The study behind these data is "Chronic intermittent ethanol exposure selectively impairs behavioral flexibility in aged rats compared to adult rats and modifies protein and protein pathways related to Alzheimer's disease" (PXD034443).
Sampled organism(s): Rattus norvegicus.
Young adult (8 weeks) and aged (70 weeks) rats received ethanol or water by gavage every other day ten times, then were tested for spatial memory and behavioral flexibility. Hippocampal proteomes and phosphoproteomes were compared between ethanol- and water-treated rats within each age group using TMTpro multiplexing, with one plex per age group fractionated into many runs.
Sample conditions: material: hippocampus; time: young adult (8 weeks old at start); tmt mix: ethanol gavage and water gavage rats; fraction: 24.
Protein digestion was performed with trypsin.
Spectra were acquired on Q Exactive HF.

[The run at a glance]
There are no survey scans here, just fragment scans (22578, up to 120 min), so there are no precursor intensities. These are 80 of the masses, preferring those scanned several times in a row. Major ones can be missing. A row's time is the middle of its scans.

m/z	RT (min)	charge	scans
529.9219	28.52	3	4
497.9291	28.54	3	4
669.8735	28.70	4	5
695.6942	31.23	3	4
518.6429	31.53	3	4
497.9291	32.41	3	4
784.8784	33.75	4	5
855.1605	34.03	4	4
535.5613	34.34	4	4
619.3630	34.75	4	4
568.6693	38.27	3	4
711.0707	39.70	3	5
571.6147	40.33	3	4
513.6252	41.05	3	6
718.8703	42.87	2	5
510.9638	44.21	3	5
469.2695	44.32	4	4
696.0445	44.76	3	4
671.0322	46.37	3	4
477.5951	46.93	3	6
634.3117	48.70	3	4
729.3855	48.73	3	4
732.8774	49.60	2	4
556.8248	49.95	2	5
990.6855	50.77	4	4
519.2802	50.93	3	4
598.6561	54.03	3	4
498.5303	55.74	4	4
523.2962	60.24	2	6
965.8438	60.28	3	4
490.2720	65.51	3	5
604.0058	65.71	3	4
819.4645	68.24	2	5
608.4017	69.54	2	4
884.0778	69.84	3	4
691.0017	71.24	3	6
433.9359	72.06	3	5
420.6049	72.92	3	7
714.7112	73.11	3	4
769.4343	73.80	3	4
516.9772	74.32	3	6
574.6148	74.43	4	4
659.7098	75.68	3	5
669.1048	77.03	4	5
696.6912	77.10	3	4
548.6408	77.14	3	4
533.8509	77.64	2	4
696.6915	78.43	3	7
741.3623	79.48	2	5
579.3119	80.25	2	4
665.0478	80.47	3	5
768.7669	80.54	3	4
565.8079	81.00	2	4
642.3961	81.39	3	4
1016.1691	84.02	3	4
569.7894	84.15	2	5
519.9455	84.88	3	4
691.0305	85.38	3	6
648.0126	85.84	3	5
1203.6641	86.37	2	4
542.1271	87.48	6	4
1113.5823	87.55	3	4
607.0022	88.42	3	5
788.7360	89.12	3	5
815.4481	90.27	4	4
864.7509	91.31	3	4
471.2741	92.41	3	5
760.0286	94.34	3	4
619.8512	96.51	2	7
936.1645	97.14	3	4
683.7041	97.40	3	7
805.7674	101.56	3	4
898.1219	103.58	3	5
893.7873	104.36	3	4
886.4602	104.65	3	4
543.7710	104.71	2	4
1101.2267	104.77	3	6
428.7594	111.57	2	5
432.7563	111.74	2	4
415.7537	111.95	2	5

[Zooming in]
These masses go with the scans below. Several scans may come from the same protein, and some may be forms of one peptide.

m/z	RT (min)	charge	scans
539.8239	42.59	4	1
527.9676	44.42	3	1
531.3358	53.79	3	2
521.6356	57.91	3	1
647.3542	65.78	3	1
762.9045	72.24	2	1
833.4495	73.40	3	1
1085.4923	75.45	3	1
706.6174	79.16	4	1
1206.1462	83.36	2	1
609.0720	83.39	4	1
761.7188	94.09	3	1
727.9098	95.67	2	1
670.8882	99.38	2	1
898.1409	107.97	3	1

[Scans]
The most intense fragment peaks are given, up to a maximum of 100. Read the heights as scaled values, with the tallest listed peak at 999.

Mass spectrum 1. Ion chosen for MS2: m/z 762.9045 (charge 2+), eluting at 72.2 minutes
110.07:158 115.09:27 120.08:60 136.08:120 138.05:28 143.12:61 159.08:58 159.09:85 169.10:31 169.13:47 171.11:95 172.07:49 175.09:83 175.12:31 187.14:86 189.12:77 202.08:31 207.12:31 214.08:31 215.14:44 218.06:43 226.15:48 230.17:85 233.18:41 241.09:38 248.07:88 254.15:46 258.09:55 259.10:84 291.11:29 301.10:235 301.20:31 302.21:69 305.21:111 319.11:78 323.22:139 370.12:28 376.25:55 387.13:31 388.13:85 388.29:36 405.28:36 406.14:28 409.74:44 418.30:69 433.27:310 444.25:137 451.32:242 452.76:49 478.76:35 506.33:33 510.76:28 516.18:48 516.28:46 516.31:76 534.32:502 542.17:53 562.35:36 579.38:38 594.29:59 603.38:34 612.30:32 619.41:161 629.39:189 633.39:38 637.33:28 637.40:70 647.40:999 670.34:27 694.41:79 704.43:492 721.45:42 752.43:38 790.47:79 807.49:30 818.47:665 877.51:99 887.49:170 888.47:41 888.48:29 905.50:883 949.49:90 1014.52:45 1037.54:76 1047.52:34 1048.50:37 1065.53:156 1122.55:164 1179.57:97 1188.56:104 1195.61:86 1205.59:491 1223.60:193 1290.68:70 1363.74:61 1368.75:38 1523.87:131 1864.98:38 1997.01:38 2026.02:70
Peptide call: [TMTpro]-QTIGNSC[Carbamidomethyl]GTIGL
Assignment confidence: secure, 99%
From: Ubiquitin carboxyl-terminal hydrolase isozyme L1 (Uchl1, Q00981)
Fragment assignments:
159.08  int. GT
171.11  y2-H2O
172.07  int. GN
187.14  int. TI-CO
189.12  y2
202.08  int. NS
215.14  int. TI
218.06  int. C[Carbamidomethyl]G
241.09  int. GNS-H2O
248.07  int. SC[Carbamidomethyl]
259.10  int. GNS
301.10  int. C[Carbamidomethyl]GT-H2O
302.21  y3
305.21  whole tag
319.11  int. C[Carbamidomethyl]GT
405.28  a1
406.14  int. SC[Carbamidomethyl]GT
433.27  b1
506.33  a2
516.31  b2-H2O
534.32  b2
619.41  a3
629.39  b3-H2O
647.40  b3
704.43  b4
790.47  a5
818.47  b5
877.51  a6
887.49  b6-H2O
888.47  b6-NH3
905.50  b6
1037.54  a7
1047.52  b7-H2O
1048.50  b7-NH3
1065.53  b7
1122.55  b8
1195.61  a9
1205.59  b9-H2O
1223.60  b9

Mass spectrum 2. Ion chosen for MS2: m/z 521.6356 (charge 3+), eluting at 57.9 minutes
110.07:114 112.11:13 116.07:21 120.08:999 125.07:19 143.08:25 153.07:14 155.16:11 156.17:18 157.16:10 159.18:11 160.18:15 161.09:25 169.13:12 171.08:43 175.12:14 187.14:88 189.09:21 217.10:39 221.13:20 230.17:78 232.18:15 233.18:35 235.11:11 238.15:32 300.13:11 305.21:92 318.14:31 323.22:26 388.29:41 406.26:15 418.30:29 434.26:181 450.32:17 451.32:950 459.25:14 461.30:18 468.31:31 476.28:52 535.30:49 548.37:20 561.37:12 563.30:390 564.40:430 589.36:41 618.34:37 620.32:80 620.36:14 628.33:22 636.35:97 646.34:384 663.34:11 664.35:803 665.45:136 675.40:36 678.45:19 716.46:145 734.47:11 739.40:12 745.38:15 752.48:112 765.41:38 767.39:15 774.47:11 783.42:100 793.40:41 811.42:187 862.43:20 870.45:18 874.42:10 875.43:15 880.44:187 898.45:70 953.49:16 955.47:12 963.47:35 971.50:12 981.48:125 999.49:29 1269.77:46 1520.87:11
Peptide call: [TMTpro]-EETFSTLK[TMTpro]
Assignment confidence: secure, 99%
From: RAB22A, member RAS oncogene family (Predicted), isoform CRA_b (Rab22a, A0A9K3Y893)
Fragment assignments:
120.08  imm. F
161.09  int. ST-CO
171.08  int. ST-H2O
189.09  int. ST
217.10  int. FS-H2O
235.11  int. FS
305.21  whole tag
406.26  a1
434.26  b1
451.32  y1
535.30  a2
563.30  b2
564.40  y2
636.35  a3
646.34  b3-H2O
664.35  b3
665.45  y3
734.47  y4-H2O
752.48  y4
783.42  a4
793.40  b4-H2O
811.42  b4
870.45  a5
880.44  b5-H2O
898.45  b5
971.50  a6
981.48  b6-H2O
999.49  b6

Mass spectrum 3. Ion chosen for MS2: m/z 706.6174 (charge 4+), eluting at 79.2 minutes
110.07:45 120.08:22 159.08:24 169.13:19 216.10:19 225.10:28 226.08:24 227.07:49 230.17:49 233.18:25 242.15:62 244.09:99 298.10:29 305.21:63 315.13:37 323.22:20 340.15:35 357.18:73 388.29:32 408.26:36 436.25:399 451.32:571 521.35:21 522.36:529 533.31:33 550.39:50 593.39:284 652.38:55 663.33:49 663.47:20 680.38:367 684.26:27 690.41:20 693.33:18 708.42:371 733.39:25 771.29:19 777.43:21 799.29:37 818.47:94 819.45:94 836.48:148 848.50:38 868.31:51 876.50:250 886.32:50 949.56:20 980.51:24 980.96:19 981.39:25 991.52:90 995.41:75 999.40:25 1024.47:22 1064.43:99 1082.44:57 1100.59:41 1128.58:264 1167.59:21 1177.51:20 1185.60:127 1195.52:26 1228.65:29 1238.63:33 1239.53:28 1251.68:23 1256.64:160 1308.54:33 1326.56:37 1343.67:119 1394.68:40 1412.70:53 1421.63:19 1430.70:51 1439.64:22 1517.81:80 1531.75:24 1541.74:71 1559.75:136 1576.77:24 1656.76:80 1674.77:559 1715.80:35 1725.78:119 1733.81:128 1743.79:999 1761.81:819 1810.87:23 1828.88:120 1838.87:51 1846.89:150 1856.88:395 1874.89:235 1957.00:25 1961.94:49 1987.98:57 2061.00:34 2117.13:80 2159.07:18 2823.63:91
Peptide call: [TMTpro]-MPFPVN[Deamidated]HGASSEDSLLQDAAK[TMTpro]
Assignment confidence: secure, 99%
From: Ubiquitin carboxyl-terminal hydrolase isozyme L1 (Uchl1, Q00981)
Fragment assignments:
110.07  imm. H
120.08  imm. F
159.08  int. AS
216.10  int. GAS
242.15  int. LQ
244.09  int. QD
305.21  whole tag
315.13  int. QDA
357.18  int. LQD
408.26  a1
436.25  b1
451.32  y1
522.36  y2
533.31  b2
593.39  y3
652.38  a3
663.33  b10-H2O(2+)
680.38  b3
690.41  y4-H2O
693.33  int. PFPVN[Deamidated]H
708.42  y4
777.43  b4
818.47  y5-H2O
819.45  y5-NH3
836.48  y5
848.50  a5
876.50  b5
949.56  y6
991.52  b6
1100.59  a7
1128.58  b7
1167.59  b8-H2O
1185.60  b8
1228.65  a9
1238.63  b9-H2O
1256.64  b9
1343.67  b10
1412.70  b11-H2O
1430.70  b11
1531.75  a12
1541.74  b12-H2O
1559.75  b12
1656.76  b13-H2O
1674.77  b13
1733.81  a14
1743.79  b14-H2O
1761.81  b14
1846.89  a15
1856.88  b15-H2O
1874.89  b15
1987.98  b16

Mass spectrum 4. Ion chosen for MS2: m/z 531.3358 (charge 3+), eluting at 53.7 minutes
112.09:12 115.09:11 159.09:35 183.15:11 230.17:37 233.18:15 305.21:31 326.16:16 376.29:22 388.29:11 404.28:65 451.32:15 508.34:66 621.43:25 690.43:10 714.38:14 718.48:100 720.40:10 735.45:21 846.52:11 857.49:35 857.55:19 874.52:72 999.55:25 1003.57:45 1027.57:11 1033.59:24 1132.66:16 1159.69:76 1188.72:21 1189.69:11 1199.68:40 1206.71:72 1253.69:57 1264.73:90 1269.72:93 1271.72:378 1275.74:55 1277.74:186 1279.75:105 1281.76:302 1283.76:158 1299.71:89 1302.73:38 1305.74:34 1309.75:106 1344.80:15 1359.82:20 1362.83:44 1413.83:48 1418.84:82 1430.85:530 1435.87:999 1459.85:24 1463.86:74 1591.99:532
Peptide call: [TMTpro]-VQWRPLGK[TMTpro]
Assignment confidence: probable, 90%
From: Neural cell adhesion molecule L1 (L1cam, Q05695)
Fragment assignments:
112.09  imm. R-NH3
159.09  imm. W
305.21  whole tag
376.29  a1
404.28  b1
451.32  y1
508.34  y2
621.43  y3
690.43  a3
718.48  y4
846.52  a4
857.49  b4-NH3
857.55  y5-NH3
874.52  b4
1188.72  y7
1591.99  prec

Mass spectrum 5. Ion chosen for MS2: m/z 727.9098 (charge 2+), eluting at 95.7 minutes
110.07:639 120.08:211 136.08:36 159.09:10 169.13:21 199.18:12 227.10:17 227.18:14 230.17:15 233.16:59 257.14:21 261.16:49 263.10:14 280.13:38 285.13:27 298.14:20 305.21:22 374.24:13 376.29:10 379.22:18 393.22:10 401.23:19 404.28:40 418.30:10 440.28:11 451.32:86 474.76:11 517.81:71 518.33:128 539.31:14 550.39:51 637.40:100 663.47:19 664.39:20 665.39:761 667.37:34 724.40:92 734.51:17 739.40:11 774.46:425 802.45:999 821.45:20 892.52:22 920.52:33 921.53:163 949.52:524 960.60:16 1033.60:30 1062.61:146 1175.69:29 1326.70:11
Peptide call: [TMTpro]-VNFHFILFN
Assignment confidence: secure, 99%
From: Ubiquitin carboxyl-terminal hydrolase isozyme L1 (Uchl1, Q00981)
Fragment assignments:
110.07  imm. H
120.08  imm. F
199.18  int. IL-CO
227.18  int. IL
233.16  int. FI-CO
257.14  int. FH-CO
261.16  int. FI
263.10  y2-NH3
280.13  y2
285.13  int. FH
305.21  whole tag
374.24  int. FIL
376.29  a1
393.22  y3
404.28  b1
518.33  b2
637.40  a3
665.39  b3
774.46  a4
802.45  b4
921.53  a5
949.52  b5
1062.61  b6
1175.69  b7

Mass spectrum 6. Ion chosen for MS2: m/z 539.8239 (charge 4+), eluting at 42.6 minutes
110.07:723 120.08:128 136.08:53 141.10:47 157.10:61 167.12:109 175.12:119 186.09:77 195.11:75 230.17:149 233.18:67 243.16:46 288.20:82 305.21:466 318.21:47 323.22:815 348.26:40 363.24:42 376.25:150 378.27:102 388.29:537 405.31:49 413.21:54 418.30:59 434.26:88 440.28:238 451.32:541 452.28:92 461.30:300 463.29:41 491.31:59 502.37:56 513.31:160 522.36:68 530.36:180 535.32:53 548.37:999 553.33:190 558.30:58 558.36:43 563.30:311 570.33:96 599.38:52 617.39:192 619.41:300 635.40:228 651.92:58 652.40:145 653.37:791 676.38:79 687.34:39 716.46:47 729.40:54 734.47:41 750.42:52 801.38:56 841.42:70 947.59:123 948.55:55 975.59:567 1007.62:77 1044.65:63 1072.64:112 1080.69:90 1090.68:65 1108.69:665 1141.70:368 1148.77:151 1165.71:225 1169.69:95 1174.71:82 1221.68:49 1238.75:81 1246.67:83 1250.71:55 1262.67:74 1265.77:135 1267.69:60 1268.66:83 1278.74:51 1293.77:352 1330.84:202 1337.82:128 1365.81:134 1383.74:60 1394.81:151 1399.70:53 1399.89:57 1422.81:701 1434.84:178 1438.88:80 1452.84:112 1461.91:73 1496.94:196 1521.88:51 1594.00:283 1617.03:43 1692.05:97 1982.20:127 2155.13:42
Peptide call: [TMTpro]-EELK[TMTpro]GQEVSPK[TMTpro]
Assignment confidence: secure, 99%
From: Ubiquitin carboxyl-terminal hydrolase isozyme L1 (Uchl1, Q00981)
Fragment assignments:
305.21  whole tag
318.21  y3(2+)
434.26  b1
451.32  y1
530.36  y2-H2O
535.32  prec-H2O(4+)
548.37  y2
563.30  b2
617.39  y3-H2O
635.40  y3
676.38  b3
716.46  y4-H2O
734.47  y4
1080.69  a4
1090.68  b4-H2O
1108.69  b4
1165.71  b5
1265.77  a6
1293.77  b6
1394.81  a7
1422.81  b7
1521.88  b8

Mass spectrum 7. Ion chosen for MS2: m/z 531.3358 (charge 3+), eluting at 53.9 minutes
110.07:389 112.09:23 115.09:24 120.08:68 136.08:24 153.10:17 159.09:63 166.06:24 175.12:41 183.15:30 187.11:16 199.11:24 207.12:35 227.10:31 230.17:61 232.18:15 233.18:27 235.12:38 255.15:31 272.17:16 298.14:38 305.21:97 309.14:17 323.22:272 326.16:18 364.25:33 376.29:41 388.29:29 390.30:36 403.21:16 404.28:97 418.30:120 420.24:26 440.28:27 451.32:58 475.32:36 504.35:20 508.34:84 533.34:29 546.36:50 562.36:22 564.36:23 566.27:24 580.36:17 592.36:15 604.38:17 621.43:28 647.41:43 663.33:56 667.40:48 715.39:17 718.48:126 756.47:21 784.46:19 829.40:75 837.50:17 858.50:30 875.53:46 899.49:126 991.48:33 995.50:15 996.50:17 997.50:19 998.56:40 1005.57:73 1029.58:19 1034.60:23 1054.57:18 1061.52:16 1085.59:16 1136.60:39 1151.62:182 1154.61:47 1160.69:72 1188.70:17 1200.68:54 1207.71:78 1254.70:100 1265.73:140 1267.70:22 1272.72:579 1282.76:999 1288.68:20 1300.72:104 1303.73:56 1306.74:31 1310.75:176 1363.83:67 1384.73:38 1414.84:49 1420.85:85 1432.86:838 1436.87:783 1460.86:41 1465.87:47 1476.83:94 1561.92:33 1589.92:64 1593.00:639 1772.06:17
The same precursor as scan 4 and at about the same time. Recurring here: that scan's b1, y1, y2, y3 and y4.
Peptide call: [TMTpro]-VQWRPLGK[TMTpro]
Assignment confidence: probable, 90%
From: Neural cell adhesion molecule L1 (L1cam, Q05695)
Fragment assignments:
112.09  imm. R-NH3
159.09  imm. W
305.21  whole tag
376.29  a1
404.28  b1
451.32  y1
504.35  a2
508.34  y2
621.43  y3
718.48  y4

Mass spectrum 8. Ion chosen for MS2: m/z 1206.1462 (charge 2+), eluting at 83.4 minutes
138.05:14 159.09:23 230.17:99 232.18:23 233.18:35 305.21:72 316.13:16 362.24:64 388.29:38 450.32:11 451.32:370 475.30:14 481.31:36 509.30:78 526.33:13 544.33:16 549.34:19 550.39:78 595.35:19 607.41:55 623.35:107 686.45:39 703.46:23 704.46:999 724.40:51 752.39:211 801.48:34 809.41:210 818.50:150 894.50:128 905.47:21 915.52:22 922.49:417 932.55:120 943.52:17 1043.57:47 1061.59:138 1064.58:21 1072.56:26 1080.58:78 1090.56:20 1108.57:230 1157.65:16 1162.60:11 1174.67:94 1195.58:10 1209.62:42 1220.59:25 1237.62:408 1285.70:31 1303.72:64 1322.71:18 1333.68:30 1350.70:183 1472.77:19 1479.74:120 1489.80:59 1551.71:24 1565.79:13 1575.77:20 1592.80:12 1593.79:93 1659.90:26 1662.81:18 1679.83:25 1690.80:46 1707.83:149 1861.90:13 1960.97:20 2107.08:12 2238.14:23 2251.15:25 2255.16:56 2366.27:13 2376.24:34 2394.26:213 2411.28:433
Peptide call: [TMTpro]-GFNEGLWEIENNPGVK[TMTpro]
Assignment confidence: secure, 99%
From: Hepatoma-derived growth factor-related protein 3 (Hdgfl3, Q923W4)
Fragment assignments:
159.09  imm. W
305.21  whole tag
316.13  int. WE
362.24  b1
451.32  y1
481.31  a2
509.30  b2
550.39  y2
595.35  a3
607.41  y3
623.35  b3
686.45  y4-H2O
704.46  y4
724.40  a4
752.39  b4
801.48  y5-NH3
809.41  b5
818.50  y5
894.50  a6
905.47  b6-NH3
915.52  y6-NH3
922.49  b6
932.55  y6
1043.57  y7-H2O
1061.59  y7
1080.58  a7
1090.56  b7-H2O
1108.57  b7
1157.65  y8-NH3
1174.67  y8
1209.62  a8
1220.59  b8-NH3
1237.62  b8
1285.70  y9-H2O
1303.72  y9
1322.71  a9
1333.68  b9-NH3
1350.70  b9
1472.77  y10-NH3
1479.74  b10
1489.80  y10
1565.79  a11
1575.77  b11-H2O
1593.79  b11
1659.90  y12
1679.83  a12
1690.80  b12-NH3
1707.83  b12
1861.90  b14
1960.97  b15
2411.28  prec

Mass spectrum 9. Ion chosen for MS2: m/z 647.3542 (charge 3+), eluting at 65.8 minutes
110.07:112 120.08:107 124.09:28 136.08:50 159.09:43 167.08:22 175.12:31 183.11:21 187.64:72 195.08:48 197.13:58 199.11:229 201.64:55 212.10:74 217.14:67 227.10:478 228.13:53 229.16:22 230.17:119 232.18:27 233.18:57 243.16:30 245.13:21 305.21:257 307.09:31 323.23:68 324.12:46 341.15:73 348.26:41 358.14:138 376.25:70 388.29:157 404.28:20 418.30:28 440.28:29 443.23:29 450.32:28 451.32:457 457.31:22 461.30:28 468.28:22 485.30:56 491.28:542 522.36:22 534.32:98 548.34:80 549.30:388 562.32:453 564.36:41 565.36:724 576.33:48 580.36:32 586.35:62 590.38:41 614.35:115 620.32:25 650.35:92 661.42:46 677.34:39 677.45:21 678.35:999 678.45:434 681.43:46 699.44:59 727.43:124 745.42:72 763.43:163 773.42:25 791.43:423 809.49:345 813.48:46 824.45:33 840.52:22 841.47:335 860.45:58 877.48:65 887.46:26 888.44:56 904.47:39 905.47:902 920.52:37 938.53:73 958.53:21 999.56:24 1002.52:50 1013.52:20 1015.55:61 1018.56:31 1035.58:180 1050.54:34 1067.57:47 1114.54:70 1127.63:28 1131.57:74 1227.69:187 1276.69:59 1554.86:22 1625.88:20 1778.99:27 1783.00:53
Peptide call: [TMTpro]-PM[Oxidation]EINPEMLNK[TMTpro]
Assignment confidence: probable, 90%
Other contenders: [TMTpro]-P[Oxidation]MEINPEMLNK[TMTpro] - outside chance, 5%
From: Ubiquitin carboxyl-terminal hydrolase isozyme L1 (Uchl1, Q00981)
Fragment assignments for the leading candidate:
199.11  int. PE-CO
212.10  int. NP
217.14  int. ML-CO
227.10  int. PE
228.13  int. IN
245.13  int. ML
305.21  whole tag
341.15  int. NPE
358.14  int. PEM
451.32  y1
485.30  b2-CH4SO
548.34  y2-NH3
549.30  b2
565.36  y2
614.35  b3-CH4SO
650.35  a3
661.42  y3-NH3
678.35  b3
678.45  y3
727.43  b4-CH4SO
763.43  a4
773.42  b4-H2O
791.43  b4
809.49  y4
841.47  b5-CH4SO
877.48  a5
887.46  b5-H2O
888.44  b5-NH3
905.47  b5
920.52  y5-H2O
938.53  y5
1002.52  b6
1018.56  y6-NH3
1035.58  y6
1067.57  b7-CH4SO
1114.54  b7-NH3
1131.57  b7

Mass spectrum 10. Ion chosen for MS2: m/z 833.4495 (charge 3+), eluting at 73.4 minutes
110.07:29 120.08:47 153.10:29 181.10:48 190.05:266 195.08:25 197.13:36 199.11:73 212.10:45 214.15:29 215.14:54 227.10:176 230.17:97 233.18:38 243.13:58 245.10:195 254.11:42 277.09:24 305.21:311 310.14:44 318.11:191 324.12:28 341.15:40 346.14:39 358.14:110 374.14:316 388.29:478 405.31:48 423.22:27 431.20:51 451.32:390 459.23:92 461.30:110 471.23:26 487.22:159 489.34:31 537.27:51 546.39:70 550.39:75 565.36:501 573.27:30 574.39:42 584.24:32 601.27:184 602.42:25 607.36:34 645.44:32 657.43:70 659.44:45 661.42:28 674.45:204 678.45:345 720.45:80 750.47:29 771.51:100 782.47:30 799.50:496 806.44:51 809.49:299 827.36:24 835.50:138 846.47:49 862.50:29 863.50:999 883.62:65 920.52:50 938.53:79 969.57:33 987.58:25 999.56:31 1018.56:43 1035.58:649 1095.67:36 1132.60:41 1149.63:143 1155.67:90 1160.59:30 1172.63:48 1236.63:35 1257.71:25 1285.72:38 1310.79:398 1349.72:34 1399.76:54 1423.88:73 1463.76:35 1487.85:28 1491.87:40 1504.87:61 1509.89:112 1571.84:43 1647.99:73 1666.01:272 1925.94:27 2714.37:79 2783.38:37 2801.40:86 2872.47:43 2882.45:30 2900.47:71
Relative to scan 9, this peptide measures about 558.29 Da heavier. Recurring here: scan 9's y1, y2, y3, y4, y5 and y6. Moved by the same mass: scan 9's b3 to 1236.63 (b7 here), b4 to 1349.72 (b8 here), b5 to 1463.76 (b9 here).
Peptide call: [Acetyl]-M[Oxidation]QLK[TMTpro]PM[Oxidation]EINPEMLNK[TMTpro]
Assignment confidence: secure, 99%
From: Ubiquitin carboxyl-terminal hydrolase isozyme L1 (Uchl1, Q00981)
Fragment assignments:
190.05  b1
254.11  b2-CH4SO
305.21  whole tag
318.11  b2
341.15  int. NPE
358.14  int. PEM
374.14  int. PM[Oxidation]E
431.20  b3
451.32  y1
471.23  int. PEML
487.22  int. PM[Oxidation]EI
565.36  y2
601.27  int. PM[Oxidation]EIN
661.42  y3-NH3
674.45  int. QLK[TMTpro]
678.45  y3
771.51  int. QLK[TMTpro]P
799.50  b4-CH4SO
806.44  int. K[TMTpro]PM[Oxidation]E
809.49  y4
835.50  a4
846.47  b4-NH3
863.50  b4
920.52  y5-H2O
938.53  y5
1018.56  y6-NH3
1035.58  y6
1132.60  y7-NH3
1149.63  y7
1172.63  b7-CH4SO
1236.63  b7
1285.72  b8-CH4SO
1349.72  b8
1399.76  b9-CH4SO
1463.76  b9
1571.84  y11-CH4SO

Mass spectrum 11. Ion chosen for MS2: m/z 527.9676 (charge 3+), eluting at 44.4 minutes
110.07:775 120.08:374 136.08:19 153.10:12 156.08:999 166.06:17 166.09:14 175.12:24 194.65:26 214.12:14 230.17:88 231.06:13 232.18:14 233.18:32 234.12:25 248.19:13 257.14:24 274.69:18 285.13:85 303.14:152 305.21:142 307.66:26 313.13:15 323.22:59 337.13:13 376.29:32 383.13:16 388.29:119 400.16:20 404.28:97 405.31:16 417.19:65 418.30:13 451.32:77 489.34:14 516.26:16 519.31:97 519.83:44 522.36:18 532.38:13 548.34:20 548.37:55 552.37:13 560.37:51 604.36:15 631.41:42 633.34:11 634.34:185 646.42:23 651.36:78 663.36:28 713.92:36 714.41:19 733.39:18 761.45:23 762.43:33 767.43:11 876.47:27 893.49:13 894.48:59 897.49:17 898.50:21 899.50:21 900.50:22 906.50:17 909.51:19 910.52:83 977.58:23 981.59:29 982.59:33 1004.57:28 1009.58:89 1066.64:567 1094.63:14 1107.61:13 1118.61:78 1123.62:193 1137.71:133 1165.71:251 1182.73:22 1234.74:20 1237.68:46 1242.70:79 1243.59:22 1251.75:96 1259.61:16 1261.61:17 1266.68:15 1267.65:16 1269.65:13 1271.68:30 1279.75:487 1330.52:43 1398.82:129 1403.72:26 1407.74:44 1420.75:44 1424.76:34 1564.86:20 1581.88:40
Peptide call: [TMTpro]-VDDK[TMTpro]VNFH
Assignment confidence: secure, 99%
From: Ubiquitin carboxyl-terminal hydrolase isozyme L1 (Uchl1, Q00981)
Fragment assignments:
110.07  imm. H
120.08  imm. F
156.08  y1
214.12  int. VN
231.06  int. DD
285.13  y2-H2O
303.14  y2
305.21  whole tag
376.29  a1
400.16  y3-NH3
404.28  b1
417.19  y3
516.26  y4
519.31  b2
532.38  int. K[TMTpro]V
548.34  int. DK[TMTpro]
634.34  b3
646.42  int. K[TMTpro]VN
663.36  int. DDK[TMTpro]
713.92  b7(2+)
761.45  int. DK[TMTpro]VN
762.43  int. DDK[TMTpro]V
1066.64  b4
1137.71  a5
1165.71  b5
1251.75  a6
1279.75  b6
1581.88  prec

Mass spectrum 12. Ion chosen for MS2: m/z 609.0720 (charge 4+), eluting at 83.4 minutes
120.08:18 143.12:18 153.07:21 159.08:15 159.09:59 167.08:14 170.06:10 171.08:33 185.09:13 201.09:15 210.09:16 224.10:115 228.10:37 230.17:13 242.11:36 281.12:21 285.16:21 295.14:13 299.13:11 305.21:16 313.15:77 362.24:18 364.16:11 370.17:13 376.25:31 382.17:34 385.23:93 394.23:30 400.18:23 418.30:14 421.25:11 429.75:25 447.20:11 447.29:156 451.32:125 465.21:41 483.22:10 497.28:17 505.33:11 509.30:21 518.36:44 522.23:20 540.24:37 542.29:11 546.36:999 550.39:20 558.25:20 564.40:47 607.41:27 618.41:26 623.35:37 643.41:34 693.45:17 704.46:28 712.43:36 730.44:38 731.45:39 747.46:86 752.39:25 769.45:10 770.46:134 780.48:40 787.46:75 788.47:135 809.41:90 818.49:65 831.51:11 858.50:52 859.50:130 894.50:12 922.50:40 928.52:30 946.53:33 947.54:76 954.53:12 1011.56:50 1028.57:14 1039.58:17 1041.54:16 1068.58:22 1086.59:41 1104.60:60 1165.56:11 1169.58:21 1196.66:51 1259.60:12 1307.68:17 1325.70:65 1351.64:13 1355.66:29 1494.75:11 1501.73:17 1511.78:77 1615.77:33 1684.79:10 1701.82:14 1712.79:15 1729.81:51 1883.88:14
Against scan 8, this peptide measures about 21.98 Da heavier. Shared peaks include scan 8's b3, b4, b5, b6, y1, y2, y3 and y4. Shifted by that mass: scan 8's b10 to 1501.73, b11 to 1615.77, b12 to 1729.81, b14 to 1883.88, y8 to 1196.66.
Peptide call: [TMTpro]-GFNEGLWEIENNPGVK[TMTpro] and a sodium ion in place of a proton (+21.982 Da), position not fixed by the fragments
Assignment confidence: probable, 90%
From: Hepatoma-derived growth factor-related protein 3 (Hdgfl3, Q923W4)
Fragment assignments:
120.08  imm. F
159.09  imm. W
305.21  whole tag
362.24  b1
451.32  y1
509.30  b2
542.29  y7(2+)
550.39  y2
607.41  y3
623.35  b3
704.46  y4
752.39  b4
809.41  b5
894.50  a6
922.50  b6
1196.66  y8
1307.68  y9-H2O
1325.70  y9
1494.75  y10-NH3
1501.73  b10
1511.78  y10
1615.77  b11
1701.82  a12
1712.79  b12-NH3
1729.81  b12
1883.88  b14

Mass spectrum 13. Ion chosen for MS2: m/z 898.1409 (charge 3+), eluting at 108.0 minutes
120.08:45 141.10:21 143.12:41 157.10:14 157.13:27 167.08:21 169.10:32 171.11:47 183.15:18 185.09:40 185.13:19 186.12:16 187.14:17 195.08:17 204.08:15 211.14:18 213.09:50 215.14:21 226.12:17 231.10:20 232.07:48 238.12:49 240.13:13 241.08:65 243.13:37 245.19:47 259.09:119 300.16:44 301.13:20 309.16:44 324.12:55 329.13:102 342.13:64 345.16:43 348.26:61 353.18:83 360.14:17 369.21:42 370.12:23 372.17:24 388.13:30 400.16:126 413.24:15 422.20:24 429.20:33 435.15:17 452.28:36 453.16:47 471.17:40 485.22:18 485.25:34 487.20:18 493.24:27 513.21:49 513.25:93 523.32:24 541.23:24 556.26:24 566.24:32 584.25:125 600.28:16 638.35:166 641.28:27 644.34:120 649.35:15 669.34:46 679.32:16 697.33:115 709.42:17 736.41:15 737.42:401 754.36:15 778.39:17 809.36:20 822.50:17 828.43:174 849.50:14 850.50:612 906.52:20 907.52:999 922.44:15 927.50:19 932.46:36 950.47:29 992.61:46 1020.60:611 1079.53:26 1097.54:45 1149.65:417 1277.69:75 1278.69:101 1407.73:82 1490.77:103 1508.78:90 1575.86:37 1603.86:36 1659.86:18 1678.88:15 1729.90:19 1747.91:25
Peptide call: [TMTpro]-FADVLGLEEETLGSVPSPAC[Carbamidomethyl]ALL
Assignment confidence: secure, 99%
From: Ubiquitin carboxyl-terminal hydrolase isozyme L1 (Uchl1, Q00981)
Fragment assignments:
120.08  imm. F
141.10  int. PA-CO
143.12  int. LG-CO
157.10  int. PS-CO
157.13  int. AL-CO
167.08  int. PS-H2O
169.10  int. PA
171.11  int. LG
185.09  int. PS
185.13  int. AL
187.14  int. TL-CO
204.08  int. AC[Carbamidomethyl]-CO
213.09  int. ET-H2O
215.14  int. TL
231.10  int. ET
232.07  int. AC[Carbamidomethyl]
241.08  int. EE-H2O
243.13  int. LE
245.19  y2
259.09  int. EE
300.16  int. GLE
329.13  int. PAC[Carbamidomethyl]
342.13  int. EET-H2O
345.16  int. C[Carbamidomethyl]AL
353.18  int. PSPA
360.14  int. EET
370.12  int. EEE-H2O
372.17  int. LEE
388.13  int. EEE
400.16  int. PAC[Carbamidomethyl]A
413.24  int. LGLE
429.20  int. GLEE
452.28  b1
513.21  int. PSPAC[Carbamidomethyl]
513.25  int. PAC[Carbamidomethyl]AL
523.32  b2
584.25  int. PSPAC[Carbamidomethyl]A
638.35  b3
644.34  y6
709.42  a4
737.42  b4
822.50  a5
828.43  y8
850.50  b5
907.52  b6
927.50  y9
992.61  a7
1020.60  b7
1149.65  b8
1278.69  b9
1407.73  b10
1490.77  b11-H2O
1508.78  b11
1603.86  b12-H2O
1678.88  b13
1747.91  b14-H2O

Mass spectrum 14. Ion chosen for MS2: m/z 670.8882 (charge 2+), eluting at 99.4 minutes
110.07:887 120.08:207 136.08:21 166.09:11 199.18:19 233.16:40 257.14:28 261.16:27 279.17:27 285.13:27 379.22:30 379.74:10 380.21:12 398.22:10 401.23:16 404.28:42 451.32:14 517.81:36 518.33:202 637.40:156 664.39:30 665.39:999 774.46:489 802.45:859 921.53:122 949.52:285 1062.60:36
Compared with scan 5, the neutral mass is about 114.04 Da lighter. Recurring here: scan 5's b1, b2, b3, b4, b5 and b6. Shifted by that mass: scan 5's y2 to 166.09 (y1 here), y3 to 279.17 (y2 here).
Peptide call: [TMTpro]-VNFHFILF
Assignment confidence: secure, 99%
From: Ubiquitin carboxyl-terminal hydrolase isozyme L1 (Uchl1, Q00981)
Fragment assignments:
110.07  imm. H
120.08  imm. F
166.09  y1
257.14  int. FH-CO
261.16  y2-H2O
279.17  y2
285.13  int. FH
398.22  int. HFI
404.28  b1
518.33  b2
637.40  a3
665.39  b3
774.46  a4
802.45  b4
921.53  a5
949.52  b5
1062.60  b6

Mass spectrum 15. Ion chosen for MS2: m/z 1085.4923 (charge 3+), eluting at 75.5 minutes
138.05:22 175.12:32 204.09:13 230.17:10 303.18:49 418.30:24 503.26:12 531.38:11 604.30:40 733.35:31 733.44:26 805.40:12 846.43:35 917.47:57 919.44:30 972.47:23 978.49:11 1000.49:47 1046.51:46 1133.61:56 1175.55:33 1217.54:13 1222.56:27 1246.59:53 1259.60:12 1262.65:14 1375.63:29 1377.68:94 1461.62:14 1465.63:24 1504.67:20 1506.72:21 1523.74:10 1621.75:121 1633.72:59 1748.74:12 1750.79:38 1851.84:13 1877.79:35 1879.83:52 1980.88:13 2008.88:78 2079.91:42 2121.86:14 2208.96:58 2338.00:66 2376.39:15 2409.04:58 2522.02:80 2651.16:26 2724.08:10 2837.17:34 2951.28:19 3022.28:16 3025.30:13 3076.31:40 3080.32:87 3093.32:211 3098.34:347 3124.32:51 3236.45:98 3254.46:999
Peptide call: [TMTpro]-ILSDREDEDEDEEEAEEALETAEQR
Assignment confidence: secure, 99%
From: Phosphoinositide phospholipase C (Plcd3, A0ABK0LMR7)
Fragment assignments:
175.12  y1
303.18  y2
418.30  b1
503.26  y4
531.38  b2
604.30  y5
733.35  y6
733.44  b4
846.43  y7
917.47  y8
1046.51  y9
1133.61  b7
1175.55  y10
1246.59  y11
1262.65  b8
1375.63  y12
1377.68  b9
1504.67  y13
1506.72  b10
1621.75  b11
1633.72  y14
1748.74  y15
1750.79  b12
1851.84  a13
1877.79  y16
1879.83  b13
1980.88  a14
2008.88  b14
2079.91  b15
2121.86  y18
2208.96  b16
2338.00  b17
2409.04  b18
2522.02  y21
2651.16  b20
2724.08  y23
2837.17  y24
3254.46  prec

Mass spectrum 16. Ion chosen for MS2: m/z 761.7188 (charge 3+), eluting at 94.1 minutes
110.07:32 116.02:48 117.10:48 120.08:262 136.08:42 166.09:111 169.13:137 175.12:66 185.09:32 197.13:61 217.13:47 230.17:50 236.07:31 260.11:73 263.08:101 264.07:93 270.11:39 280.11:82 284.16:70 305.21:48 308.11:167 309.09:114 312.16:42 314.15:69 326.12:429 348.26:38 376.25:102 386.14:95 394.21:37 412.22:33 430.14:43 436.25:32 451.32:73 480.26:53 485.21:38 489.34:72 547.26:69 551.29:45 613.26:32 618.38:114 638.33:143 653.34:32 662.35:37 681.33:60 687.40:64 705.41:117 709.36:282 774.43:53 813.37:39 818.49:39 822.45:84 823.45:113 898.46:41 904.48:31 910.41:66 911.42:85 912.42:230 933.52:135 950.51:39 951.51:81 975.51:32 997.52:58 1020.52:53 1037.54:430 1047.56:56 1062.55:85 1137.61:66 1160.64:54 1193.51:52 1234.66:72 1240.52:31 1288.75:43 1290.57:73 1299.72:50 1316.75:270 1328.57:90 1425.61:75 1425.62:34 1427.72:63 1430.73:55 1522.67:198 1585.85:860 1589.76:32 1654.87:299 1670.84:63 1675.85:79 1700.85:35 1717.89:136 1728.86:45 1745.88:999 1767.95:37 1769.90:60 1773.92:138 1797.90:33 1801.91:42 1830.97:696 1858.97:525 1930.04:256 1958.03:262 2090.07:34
Peptide call: [TMTpro]-ALESLDNLRPGDC[Carbamidomethyl]IVC[Carbamidomethyl]F
Assignment confidence: secure, 99%
From: ATP-dependent RNA helicase SUPV3L1, mitochondrial (Supv3l1, Q5EBA1)
Fragment assignments:
120.08  imm. F
166.09  y1
260.11  int. VC[Carbamidomethyl]
270.11  int. PGD
305.21  whole tag
308.11  y2-H2O
326.12  y2
348.26  a1
376.25  b1
430.14  int. PGDC[Carbamidomethyl]
489.34  b2
618.38  b3
687.40  b4-H2O
705.41  b4
818.49  b5
933.52  b6
1047.56  b7
1160.64  b8
1288.75  a9
1299.72  b9-NH3
1316.75  b9
1585.85  b12
1717.89  a13
1728.86  b13-NH3
1745.88  b13
1830.97  a14
1858.97  b14
1930.04  a15
1958.03  b15

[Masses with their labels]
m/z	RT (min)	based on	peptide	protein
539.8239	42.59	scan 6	[TMTpro]-EELK[TMTpro]GQEVSPK[TMTpro]	Uchl1
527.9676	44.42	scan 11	[TMTpro]-VDDK[TMTpro]VNFH	Uchl1
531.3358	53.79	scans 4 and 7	[TMTpro]-VQWRPLGK[TMTpro]	L1cam
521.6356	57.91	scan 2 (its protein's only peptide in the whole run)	[TMTpro]-EETFSTLK[TMTpro]	Rab22a (rests on one peptide)
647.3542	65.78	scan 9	[TMTpro]-PM[Oxidation]EINPEMLNK[TMTpro] (site uncertain)	Uchl1
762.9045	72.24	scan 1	[TMTpro]-QTIGNSC[Carbamidomethyl]GTIGL	Uchl1
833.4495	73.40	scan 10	[Acetyl]-M[Oxidation]QLK[TMTpro]PM[Oxidation]EINPEMLNK[TMTpro]	Uchl1
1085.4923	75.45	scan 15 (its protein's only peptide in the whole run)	[TMTpro]-ILSDREDEDEDEEEAEEALETAEQR	Plcd3 (rests on one peptide)
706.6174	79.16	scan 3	[TMTpro]-MPFPVN[Deamidated]HGASSEDSLLQDAAK[TMTpro]	Uchl1
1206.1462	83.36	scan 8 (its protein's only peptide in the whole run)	[TMTpro]-GFNEGLWEIENNPGVK[TMTpro]	Hdgfl3 (rests on one peptide)
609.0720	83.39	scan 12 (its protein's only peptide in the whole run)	[TMTpro]-GFNEGLWEIENNPGVK[TMTpro] with a sodium ion in place of a proton (+21.982 Da) (unlocalised)	Hdgfl3 (rests on one peptide)
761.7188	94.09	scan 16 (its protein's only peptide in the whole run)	[TMTpro]-ALESLDNLRPGDC[Carbamidomethyl]IVC[Carbamidomethyl]F	Supv3l1 (rests on one peptide)
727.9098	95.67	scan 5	[TMTpro]-VNFHFILFN	Uchl1
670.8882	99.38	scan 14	[TMTpro]-VNFHFILF	Uchl1
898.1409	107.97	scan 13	[TMTpro]-FADVLGLEEETLGSVPSPAC[Carbamidomethyl]ALL	Uchl1

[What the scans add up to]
- Scans 1, 3, 5, 6, 9, 10, 11, 13 and 14: 9 peptides of Ubiquitin carboxyl-terminal hydrolase isozyme L1 (Uchl1, Q00981). These scans cover residues 1-15, 28-50, 68-78, 84-95, 154-166 and 179-199 of its 223 residues.